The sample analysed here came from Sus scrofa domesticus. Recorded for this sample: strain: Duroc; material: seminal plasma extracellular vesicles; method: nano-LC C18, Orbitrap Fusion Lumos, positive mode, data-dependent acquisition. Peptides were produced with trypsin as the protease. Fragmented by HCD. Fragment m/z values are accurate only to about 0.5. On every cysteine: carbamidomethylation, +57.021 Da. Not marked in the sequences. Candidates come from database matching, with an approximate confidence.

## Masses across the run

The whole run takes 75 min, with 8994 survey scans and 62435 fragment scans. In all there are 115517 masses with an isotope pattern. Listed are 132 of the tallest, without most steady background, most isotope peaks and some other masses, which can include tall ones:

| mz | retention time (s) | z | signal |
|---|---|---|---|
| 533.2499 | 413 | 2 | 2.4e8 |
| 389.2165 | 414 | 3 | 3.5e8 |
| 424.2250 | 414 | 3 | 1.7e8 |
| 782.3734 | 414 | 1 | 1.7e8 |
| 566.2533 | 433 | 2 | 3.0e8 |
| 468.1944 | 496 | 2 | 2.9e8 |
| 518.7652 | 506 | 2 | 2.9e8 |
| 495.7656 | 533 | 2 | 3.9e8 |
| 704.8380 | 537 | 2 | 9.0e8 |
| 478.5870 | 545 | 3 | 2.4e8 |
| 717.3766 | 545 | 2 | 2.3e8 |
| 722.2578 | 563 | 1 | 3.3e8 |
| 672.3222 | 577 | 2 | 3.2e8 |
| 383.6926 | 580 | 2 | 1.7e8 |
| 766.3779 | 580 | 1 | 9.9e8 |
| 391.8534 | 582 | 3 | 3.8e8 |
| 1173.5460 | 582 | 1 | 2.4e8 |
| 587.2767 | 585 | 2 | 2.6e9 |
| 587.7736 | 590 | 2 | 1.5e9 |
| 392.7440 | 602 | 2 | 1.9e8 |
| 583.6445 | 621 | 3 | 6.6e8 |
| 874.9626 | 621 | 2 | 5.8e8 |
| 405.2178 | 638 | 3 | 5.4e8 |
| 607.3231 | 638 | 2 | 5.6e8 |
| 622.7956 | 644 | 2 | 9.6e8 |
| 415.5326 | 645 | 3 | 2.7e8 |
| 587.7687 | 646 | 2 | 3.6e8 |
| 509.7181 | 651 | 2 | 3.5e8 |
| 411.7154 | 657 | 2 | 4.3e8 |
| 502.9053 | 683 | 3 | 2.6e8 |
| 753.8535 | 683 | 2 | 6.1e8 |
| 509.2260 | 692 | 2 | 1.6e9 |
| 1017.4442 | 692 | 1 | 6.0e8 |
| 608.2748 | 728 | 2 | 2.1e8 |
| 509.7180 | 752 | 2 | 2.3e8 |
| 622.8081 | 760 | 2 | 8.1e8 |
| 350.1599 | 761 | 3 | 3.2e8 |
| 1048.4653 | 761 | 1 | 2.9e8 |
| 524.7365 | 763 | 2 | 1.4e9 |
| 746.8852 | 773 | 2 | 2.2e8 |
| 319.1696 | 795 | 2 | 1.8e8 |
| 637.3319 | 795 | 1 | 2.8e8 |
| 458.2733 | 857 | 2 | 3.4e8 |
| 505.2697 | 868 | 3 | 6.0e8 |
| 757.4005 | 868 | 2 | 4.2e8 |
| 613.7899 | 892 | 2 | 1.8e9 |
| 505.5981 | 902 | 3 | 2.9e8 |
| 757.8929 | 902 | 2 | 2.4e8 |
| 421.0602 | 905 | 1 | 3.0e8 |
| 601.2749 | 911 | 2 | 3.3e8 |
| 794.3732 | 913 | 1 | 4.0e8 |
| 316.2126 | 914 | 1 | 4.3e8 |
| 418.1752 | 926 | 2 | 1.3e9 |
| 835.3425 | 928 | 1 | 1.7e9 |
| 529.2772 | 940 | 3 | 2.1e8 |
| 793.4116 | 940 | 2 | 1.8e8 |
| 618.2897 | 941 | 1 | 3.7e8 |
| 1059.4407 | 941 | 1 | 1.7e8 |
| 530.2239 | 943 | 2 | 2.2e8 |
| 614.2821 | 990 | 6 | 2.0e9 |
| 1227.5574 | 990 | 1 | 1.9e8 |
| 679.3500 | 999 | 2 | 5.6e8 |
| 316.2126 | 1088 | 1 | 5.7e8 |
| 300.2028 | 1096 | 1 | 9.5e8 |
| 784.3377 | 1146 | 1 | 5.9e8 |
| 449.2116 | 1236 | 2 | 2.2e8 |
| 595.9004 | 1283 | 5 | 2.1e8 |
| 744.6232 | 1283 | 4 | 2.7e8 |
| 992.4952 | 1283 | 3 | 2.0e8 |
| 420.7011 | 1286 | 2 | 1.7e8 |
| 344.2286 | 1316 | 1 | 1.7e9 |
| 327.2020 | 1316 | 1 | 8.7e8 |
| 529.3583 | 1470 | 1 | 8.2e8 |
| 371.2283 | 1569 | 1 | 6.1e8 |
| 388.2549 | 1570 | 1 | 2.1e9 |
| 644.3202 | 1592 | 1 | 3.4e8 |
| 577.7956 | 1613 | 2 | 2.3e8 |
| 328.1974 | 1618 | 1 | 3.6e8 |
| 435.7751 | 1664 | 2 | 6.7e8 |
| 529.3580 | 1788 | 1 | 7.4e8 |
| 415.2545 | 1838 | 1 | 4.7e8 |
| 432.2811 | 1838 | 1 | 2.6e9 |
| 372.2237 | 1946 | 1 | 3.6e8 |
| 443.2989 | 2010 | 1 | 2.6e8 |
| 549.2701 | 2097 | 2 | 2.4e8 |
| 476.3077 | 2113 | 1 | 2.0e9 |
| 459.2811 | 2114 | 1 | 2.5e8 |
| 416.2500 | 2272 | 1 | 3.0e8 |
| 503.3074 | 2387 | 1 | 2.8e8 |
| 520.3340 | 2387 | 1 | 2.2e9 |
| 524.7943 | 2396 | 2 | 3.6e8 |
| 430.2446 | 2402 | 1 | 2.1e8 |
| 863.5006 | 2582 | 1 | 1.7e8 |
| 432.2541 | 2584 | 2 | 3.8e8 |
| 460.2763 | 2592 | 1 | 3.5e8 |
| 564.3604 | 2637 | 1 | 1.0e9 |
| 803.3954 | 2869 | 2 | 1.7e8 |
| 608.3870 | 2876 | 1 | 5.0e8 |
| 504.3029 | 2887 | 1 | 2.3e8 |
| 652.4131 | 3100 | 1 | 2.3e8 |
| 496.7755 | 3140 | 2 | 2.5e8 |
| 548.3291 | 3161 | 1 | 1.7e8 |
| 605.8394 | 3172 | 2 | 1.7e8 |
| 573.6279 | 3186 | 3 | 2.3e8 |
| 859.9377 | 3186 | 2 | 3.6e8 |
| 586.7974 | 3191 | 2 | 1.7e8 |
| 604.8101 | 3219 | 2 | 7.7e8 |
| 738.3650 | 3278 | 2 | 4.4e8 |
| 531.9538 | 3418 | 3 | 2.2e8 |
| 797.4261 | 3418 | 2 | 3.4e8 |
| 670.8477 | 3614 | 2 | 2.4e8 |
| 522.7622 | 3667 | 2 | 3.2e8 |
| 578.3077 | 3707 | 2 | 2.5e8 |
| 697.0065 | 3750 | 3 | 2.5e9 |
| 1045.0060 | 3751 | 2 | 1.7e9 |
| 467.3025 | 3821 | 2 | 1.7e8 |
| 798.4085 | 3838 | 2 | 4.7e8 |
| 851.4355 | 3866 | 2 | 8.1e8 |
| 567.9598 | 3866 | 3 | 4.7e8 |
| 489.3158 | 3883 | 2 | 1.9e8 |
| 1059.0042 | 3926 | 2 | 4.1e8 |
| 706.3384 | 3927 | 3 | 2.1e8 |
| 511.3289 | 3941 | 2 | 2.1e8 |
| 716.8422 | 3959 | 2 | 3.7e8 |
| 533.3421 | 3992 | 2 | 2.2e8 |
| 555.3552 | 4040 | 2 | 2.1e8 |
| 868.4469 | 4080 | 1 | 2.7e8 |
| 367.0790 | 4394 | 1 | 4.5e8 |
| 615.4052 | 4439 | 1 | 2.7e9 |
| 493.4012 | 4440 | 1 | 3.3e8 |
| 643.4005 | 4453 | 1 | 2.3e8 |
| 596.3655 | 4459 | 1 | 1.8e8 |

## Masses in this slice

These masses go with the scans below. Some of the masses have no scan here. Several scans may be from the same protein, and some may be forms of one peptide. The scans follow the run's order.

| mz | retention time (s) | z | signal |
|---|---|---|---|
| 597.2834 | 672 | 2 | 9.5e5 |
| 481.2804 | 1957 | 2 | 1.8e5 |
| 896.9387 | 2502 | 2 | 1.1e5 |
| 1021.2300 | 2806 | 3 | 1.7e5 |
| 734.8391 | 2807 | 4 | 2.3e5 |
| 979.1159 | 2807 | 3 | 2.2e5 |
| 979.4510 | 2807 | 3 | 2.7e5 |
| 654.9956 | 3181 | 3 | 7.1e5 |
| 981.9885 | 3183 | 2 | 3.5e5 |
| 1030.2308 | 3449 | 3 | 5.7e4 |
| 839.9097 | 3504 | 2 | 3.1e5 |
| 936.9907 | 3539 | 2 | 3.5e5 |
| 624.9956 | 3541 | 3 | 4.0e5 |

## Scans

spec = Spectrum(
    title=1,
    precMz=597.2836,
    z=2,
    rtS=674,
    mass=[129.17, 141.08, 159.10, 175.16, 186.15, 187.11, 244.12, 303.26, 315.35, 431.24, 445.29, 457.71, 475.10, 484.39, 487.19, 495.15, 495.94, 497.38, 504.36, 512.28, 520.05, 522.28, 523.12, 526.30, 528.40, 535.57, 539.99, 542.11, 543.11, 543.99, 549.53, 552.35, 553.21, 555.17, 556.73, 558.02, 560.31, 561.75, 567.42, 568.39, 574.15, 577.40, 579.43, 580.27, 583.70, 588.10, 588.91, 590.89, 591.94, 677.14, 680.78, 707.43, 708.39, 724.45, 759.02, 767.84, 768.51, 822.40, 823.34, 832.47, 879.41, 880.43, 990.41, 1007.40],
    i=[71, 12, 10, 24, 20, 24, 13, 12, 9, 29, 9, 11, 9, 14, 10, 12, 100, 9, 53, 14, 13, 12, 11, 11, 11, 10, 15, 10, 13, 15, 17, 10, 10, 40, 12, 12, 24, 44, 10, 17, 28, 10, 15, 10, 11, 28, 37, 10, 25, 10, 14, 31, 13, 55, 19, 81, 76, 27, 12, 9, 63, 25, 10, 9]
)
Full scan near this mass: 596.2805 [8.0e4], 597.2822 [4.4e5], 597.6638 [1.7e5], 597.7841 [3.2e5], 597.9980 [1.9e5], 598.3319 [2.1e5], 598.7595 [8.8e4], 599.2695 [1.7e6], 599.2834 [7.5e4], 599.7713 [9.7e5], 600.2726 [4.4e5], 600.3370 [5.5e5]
Peptide matches:
1) ADQGDFEKQR: 99%
Labelled peaks:
159.10 → a2
175.16 → y1
187.11 → b2
303.26 → y2
431.24 → y3
487.19 → b5
504.36 → y8^2+
560.31 → y4
561.75 → y9^2+
707.43 → y5
708.39 → y5 iso1
822.40 → y6
823.34 → y6 iso1
879.41 → y7
880.43 → y7 iso1
990.41 → y8-NH3
1007.40 → y8

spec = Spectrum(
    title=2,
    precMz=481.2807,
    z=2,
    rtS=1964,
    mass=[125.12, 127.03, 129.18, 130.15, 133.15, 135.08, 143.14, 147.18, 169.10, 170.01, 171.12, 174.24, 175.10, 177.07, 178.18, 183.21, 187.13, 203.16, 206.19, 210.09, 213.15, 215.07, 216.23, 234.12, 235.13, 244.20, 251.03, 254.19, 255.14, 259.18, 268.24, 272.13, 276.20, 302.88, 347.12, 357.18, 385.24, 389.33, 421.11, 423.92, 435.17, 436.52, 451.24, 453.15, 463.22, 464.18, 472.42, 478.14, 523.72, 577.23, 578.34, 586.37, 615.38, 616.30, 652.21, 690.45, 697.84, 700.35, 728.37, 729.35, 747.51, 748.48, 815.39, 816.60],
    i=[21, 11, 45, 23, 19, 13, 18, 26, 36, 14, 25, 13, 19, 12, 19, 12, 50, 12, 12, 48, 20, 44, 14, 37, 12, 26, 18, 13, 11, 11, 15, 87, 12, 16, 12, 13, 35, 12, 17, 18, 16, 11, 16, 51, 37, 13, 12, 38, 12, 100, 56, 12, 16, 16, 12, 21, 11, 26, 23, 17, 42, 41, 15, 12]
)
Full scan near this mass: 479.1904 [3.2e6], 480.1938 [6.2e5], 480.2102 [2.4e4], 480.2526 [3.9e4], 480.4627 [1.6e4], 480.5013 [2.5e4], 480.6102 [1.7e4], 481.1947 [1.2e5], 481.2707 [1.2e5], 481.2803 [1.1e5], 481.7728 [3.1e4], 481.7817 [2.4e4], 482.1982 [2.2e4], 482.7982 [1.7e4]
Peptide matches:
1) DVLRMISK: 99%
Labelled peaks:
147.18 → y1
187.13 → a2
215.07 → b2
234.12 → y2
347.12 → y3
423.92 → y7^2+
472.42 → prec-H2O^2+
478.14 → y4
615.38 → b5
728.37 → b6
747.51 → y6
815.39 → b7

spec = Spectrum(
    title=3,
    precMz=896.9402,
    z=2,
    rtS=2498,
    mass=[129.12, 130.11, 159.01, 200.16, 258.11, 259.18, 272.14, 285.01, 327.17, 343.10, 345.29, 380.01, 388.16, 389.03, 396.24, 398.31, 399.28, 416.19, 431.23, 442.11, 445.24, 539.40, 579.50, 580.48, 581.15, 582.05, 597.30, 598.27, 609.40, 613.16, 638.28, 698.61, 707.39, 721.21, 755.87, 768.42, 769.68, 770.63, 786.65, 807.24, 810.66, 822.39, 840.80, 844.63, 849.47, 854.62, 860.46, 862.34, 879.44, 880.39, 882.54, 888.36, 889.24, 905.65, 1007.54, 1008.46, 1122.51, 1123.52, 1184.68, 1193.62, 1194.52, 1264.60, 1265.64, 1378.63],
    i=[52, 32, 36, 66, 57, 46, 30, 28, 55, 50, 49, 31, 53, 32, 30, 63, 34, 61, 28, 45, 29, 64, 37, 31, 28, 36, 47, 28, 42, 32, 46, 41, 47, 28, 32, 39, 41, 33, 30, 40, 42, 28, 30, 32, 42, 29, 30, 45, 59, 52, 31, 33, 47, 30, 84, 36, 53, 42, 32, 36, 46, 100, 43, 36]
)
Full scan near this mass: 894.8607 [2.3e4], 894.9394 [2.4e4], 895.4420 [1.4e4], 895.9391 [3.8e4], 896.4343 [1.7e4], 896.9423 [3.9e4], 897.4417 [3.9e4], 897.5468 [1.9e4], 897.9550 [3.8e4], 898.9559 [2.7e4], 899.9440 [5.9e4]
Compared with scan 1, this peptide measures about 599.31 Da heavier. Shared peaks include that scan's y3, y5, y6, y7 and y8.
Peptide matches:
1) AWSALAADQGDFEKQR: 99%
Labelled peaks:
159.01 → immonium W
258.11 → b2
327.17 → b3-H2O
345.29 → b3
416.19 → b4
431.23 → y3
597.30 → y10^2+
707.39 → y5
768.42 → y14^2+ or b8-H2O
822.39 → y6
879.44 → y7
1007.54 → y8
1008.46 → y8 iso1
1122.51 → y9
1123.52 → y9 iso1
1193.62 → y10
1264.60 → y11
1265.64 → y11 iso1

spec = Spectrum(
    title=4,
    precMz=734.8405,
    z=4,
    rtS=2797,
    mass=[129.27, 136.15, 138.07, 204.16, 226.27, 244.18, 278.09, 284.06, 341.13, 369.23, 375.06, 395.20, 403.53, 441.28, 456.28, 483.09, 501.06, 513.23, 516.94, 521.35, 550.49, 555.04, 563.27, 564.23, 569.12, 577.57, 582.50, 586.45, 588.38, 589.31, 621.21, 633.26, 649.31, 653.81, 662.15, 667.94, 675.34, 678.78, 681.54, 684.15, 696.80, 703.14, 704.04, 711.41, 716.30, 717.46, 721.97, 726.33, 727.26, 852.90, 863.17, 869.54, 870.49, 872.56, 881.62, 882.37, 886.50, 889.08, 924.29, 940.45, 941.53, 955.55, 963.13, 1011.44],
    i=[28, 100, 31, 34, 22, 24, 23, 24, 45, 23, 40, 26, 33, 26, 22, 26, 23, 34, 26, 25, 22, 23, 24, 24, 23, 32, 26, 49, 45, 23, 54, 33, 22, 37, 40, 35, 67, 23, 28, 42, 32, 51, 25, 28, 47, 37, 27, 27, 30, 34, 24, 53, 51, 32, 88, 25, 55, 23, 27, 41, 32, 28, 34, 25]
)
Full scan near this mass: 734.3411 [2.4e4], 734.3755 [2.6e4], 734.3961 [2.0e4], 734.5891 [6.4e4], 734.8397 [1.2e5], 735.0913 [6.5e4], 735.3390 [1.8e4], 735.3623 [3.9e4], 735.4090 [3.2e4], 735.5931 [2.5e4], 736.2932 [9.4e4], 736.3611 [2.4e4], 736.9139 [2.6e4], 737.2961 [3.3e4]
Peptide matches:
1) RLSTEHSSGSEYSPADGYAAFNNVYGR selected as M+1: 99%
Labelled peaks:
136.15 → immonium Y
395.20 → y3
441.28 → b4-NH3
569.12 → b16^3+ or b5-H2O
586.45 → b11^2+
667.94 → b12^2+
711.41 → b13^2+
852.90 → b16^2+
869.54 → y7
881.62 → b17^2+
940.45 → y8
955.55 → b9
963.13 → b18^2+
1011.44 → y9

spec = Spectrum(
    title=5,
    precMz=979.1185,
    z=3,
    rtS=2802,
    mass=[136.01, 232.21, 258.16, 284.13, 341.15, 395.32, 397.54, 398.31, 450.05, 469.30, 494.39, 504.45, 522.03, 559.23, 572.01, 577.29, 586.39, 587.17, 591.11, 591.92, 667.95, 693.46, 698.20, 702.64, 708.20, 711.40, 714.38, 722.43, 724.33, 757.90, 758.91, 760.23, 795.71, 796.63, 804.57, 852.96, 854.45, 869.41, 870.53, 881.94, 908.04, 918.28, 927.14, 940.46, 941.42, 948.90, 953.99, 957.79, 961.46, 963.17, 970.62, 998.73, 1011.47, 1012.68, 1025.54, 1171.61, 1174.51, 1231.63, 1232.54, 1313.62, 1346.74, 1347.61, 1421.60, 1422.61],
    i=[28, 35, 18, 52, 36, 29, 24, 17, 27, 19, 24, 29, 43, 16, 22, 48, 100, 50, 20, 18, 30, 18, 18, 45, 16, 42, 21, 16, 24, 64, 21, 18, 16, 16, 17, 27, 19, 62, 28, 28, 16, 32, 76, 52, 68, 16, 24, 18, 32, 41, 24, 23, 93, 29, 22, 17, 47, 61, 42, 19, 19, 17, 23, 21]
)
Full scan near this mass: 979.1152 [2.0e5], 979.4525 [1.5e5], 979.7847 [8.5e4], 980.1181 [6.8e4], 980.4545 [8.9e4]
Peptide matches:
1) RLSTEHSSGSEYSPADGYAAFNNVYGR: 99%
Labelled peaks:
136.01 → immonium Y
232.21 → y2
395.32 → y3
450.05 → b8^2+
494.39 → y4
522.03 → b10^2+
559.23 → a5
586.39 → b11^2+
667.95 → b12^2+
711.40 → b13^2+
722.43 → y6
724.33 → b6
757.90 → y14^2+
760.23 → b14^2+
795.71 → b15^2+
852.96 → b16^2+
869.41 → y7
870.53 → y7 iso1
927.14 → y26^3+
940.46 → y8
953.99 → b18-H2O^2+
963.17 → b18^2+
998.73 → b19^2+
1011.47 → y9
1171.61 → b11
1174.51 → y10
1231.63 → y11
1232.54 → y11 iso1
1346.74 → y12
1347.61 → y12 iso1
1421.60 → b13
1422.61 → b13 iso1

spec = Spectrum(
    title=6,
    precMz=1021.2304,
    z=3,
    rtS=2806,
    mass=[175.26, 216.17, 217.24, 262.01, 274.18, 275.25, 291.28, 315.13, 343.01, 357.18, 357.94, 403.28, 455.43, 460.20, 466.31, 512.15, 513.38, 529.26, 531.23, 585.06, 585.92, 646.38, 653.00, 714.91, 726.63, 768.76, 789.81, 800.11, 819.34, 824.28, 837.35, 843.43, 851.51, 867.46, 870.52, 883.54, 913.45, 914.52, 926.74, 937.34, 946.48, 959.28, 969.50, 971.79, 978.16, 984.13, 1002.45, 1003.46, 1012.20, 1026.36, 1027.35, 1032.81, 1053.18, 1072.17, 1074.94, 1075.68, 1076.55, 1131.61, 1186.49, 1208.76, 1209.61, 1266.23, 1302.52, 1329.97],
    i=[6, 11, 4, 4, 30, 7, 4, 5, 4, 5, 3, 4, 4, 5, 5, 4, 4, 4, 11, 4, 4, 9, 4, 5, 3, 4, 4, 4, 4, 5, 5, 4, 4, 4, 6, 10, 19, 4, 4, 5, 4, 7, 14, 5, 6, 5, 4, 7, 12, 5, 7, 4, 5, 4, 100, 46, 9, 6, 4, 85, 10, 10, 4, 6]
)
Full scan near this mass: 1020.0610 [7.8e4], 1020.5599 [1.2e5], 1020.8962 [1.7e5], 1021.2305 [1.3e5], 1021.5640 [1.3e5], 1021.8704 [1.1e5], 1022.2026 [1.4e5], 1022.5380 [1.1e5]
Peptide matches:
1) MISKADPGIPPPPRAPAPVPPGTVTQ(+0.98)VDVR: 70%
Labelled peaks:
175.26 → y1
274.18 → y2
460.20 → b4
513.38 → b5-H2O
531.23 → b5
646.38 → b6
913.45 → b9
914.52 → b9 iso1
969.50 → y19-NH3^2+ or y19-H2O^2+
978.16 → y19^2+
1074.94 → y21^2+
1131.61 → y22^2+
1208.76 → y24^2+
1266.23 → y25^2+

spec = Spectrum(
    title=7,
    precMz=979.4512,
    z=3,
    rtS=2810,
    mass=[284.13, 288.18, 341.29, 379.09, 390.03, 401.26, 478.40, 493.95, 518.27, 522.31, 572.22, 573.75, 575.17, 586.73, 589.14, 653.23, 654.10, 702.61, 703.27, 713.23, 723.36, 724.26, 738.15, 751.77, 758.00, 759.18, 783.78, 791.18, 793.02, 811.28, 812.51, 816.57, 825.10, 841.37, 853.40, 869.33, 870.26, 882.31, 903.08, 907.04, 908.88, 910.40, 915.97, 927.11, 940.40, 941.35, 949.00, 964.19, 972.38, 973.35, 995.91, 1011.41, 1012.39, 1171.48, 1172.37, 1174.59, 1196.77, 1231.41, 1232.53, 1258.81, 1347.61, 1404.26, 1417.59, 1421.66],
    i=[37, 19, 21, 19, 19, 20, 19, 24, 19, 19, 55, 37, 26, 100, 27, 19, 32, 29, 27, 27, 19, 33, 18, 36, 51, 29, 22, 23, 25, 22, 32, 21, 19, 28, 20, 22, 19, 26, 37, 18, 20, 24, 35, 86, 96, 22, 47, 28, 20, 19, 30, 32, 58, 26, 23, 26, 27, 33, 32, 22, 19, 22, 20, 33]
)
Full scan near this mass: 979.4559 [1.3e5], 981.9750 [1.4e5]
Peptide matches:
1) RLSTEHSSGSEYSPADGYAAFNNVYGR selected as M+1: 85%
Labelled peaks:
478.40 → b9^2+
586.73 → b11^2+
724.26 → b6
758.00 → y14^2+
783.78 → y22^3+
811.28 → b7
869.33 → y7
927.11 → y26^3+
940.40 → y8
941.35 → y8 iso1
1011.41 → y9
1171.48 → b11
1172.37 → b11 iso1
1174.59 → y10
1231.41 → y11
1232.53 → y11 iso1
1417.59 → y13
1421.66 → b13

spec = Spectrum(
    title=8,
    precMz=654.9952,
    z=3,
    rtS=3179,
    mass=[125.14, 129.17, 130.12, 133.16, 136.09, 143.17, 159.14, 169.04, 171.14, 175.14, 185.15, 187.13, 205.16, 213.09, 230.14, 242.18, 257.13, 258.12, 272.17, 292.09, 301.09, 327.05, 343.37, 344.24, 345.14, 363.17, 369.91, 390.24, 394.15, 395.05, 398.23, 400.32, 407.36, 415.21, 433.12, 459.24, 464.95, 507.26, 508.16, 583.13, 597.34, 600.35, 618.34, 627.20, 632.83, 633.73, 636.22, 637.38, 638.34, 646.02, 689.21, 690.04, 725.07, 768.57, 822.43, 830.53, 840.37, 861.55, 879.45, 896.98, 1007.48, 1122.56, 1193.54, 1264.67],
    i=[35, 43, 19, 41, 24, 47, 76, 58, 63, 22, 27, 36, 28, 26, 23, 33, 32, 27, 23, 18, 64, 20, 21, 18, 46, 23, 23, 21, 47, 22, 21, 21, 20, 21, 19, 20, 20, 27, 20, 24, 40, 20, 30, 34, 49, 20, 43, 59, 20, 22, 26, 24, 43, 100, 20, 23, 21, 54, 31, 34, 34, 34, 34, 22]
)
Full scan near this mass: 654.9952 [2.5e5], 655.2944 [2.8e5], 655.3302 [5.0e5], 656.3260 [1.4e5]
Compared with scan 3, this peptide measures about 170.10 Da heavier. Shared peaks include scan 3's y6, y7, y8, y9, y10, y10^2+ and y11.
Peptide matches:
1) VAAWSALAADQGDFEKQR: 99%
Labelled peaks:
143.17 → a2
159.14 → immonium W
171.14 → b2
175.14 → y1
242.18 → b3
597.34 → y10^2+
632.83 → y11^2+
689.21 → y12^2+
725.07 → y13^2+
768.57 → y14^2+
822.43 → y6
861.55 → y15^2+
879.45 → y7
896.98 → y16^2+
1007.48 → y8
1122.56 → y9
1193.54 → y10
1264.67 → y11

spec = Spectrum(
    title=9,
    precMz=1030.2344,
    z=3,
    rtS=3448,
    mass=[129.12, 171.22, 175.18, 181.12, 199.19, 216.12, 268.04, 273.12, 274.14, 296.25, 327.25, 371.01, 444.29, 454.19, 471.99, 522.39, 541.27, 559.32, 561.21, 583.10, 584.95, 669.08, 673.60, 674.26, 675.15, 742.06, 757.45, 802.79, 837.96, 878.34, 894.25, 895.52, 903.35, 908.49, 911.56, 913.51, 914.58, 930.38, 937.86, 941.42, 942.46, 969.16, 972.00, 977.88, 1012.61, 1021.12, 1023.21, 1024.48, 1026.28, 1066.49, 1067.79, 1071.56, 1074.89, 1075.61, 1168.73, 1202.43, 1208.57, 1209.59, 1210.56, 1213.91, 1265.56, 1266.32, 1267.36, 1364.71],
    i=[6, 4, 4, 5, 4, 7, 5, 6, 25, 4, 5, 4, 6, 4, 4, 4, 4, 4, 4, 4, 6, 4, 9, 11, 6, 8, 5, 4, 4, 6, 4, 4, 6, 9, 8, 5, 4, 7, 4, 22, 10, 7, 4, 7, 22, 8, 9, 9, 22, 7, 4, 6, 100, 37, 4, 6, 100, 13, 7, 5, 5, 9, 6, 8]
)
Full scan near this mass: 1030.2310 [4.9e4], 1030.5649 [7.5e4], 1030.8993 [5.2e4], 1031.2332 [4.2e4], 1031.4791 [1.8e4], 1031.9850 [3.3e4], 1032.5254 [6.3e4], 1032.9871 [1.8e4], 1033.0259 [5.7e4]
Peptide matches:
1) (+27.99)-MISKADPGIPPPPRAPAPVPPGTVTQVDVR: 25%
Labelled peaks:
175.18 → y1
273.12 → b2
274.14 → y2
541.27 → b5-H2O
559.32 → b5
584.95 → y11^2+
673.60 → b20^3+
674.26 → b6
675.15 → b6 iso1
911.56 → b18^2+
941.42 → b9
942.46 → b9 iso1
1024.48 → prec-H2O^3+
1026.28 → y20^2+
1071.56 → y10
1074.89 → y21^2+
1168.73 → y11
1208.57 → y24^2+
1265.56 → y25^2+
1364.71 → y13

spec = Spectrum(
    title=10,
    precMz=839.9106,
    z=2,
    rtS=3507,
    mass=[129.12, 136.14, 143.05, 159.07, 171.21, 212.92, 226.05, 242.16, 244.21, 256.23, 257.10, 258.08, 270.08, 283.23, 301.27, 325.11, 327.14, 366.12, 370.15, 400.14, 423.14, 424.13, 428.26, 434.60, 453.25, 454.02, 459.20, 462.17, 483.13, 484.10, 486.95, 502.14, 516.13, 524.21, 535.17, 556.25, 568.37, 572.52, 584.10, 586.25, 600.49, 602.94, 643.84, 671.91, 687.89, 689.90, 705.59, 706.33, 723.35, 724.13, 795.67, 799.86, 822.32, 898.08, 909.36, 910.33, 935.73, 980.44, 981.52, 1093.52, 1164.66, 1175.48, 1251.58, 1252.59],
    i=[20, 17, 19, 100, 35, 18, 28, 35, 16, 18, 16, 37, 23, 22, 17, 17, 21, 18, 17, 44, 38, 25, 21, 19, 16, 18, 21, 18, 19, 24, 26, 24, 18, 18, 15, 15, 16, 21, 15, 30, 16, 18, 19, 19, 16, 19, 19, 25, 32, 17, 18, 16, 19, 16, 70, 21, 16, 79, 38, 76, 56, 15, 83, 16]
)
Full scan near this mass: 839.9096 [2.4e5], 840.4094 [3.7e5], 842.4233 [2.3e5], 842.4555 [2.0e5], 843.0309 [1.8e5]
Against scan 8, the neutral mass is about 284.16 Da lighter. The peaks in common include that scan's b2 and b3. Moved by the same mass: that scan's y8 to 723.35 (y6 here), y10 to 909.36 (y8 here), y11 to 980.44 (y9 here).
Peptide matches:
1) VAAWSALAADQGDFEK: 99%
Labelled peaks:
129.12 → y1-H2O
143.05 → a2
159.07 → immonium W
171.21 → b2
242.16 → b3
423.14 → y3
428.26 → b4
568.37 → b6-H2O
586.25 → b6
706.33 → y6-NH3
723.35 → y6
909.36 → y8
910.33 → y8 iso1
980.44 → y9
981.52 → y9 iso1
1093.52 → y10
1164.66 → y11
1251.58 → y12
1252.59 → y12 iso1

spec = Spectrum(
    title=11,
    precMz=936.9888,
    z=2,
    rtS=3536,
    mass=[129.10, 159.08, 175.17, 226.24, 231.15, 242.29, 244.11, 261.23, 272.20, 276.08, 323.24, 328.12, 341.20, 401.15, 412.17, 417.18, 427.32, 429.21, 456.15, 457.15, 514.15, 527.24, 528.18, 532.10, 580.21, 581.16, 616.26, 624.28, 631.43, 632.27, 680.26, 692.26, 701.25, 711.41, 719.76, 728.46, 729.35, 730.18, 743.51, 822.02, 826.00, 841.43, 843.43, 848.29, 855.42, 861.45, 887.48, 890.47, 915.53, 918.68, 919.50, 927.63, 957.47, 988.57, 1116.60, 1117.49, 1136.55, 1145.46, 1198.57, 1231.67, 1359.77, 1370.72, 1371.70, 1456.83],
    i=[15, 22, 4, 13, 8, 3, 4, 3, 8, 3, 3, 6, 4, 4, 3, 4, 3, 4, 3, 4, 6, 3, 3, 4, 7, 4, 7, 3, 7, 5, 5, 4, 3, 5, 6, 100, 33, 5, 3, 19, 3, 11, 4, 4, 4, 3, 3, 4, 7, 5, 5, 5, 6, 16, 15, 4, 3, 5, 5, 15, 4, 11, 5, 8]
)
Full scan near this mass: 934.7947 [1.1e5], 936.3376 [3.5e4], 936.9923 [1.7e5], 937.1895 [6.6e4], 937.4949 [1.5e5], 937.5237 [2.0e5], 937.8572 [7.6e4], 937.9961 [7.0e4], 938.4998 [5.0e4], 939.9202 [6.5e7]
Peptide matches:
1) TEWPKDQFIPPYVPR: 99%
Labelled peaks:
159.08 → immonium W
175.17 → y1
231.15 → b2
272.20 → y2
417.18 → b3
514.15 → b4
624.28 → b5-H2O
631.43 → y5
711.41 → y6-NH3
728.46 → y6
729.35 → y6 iso1
822.02 → y13^2+
841.43 → y7
988.57 → y8
1116.60 → y9
1117.49 → y9 iso1
1145.46 → b9
1231.67 → y10
1359.77 → y11
1456.83 → y12

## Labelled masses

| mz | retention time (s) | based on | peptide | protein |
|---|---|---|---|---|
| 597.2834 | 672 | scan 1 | ADQGDFEKQR | EPS8 |
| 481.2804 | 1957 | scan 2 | DVLRMISK | EPS8 |
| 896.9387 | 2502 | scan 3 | AWSALAADQGDFEKQR | EPS8 |
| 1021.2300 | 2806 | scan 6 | MISKADPGIPPPPRAPAPVPPGTVTQ(+0.98)VDVR (uncertain) | EPS8, if the peptide is right |
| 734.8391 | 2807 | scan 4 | RLSTEHSSGSEYSPADGYAAFNNVYGR selected as M+1 | EPS8 |
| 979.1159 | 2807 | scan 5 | RLSTEHSSGSEYSPADGYAAFNNVYGR | EPS8 |
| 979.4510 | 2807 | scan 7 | RLSTEHSSGSEYSPADGYAAFNNVYGR selected as M+1 | EPS8 |
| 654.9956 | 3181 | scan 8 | VAAWSALAADQGDFEKQR | EPS8 |
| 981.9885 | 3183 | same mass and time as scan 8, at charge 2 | VAAWSALAADQGDFEKQR | EPS8 |
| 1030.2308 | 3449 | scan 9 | (+27.99)-MISKADPGIPPPPRAPAPVPPGTVTQVDVR (only a guess) | EPS8, if the peptide is right |
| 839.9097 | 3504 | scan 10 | VAAWSALAADQGDFEK | EPS8 |
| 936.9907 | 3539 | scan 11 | TEWPKDQFIPPYVPR | EPS8 |
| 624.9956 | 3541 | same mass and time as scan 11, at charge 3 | TEWPKDQFIPPYVPR | EPS8 |

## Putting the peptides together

- Scans 1, 2, 3, 4, 5, 7, 8, 10 and 11: 7 peptides of Epidermal growth factor receptor kinase substrate 8 (EPS8, A0A4X1V8B5). These scans cover residues 213-220, 249-266, 434-448 and 490-516 of its 835 residues. Scans 6 and 9 may belong here too.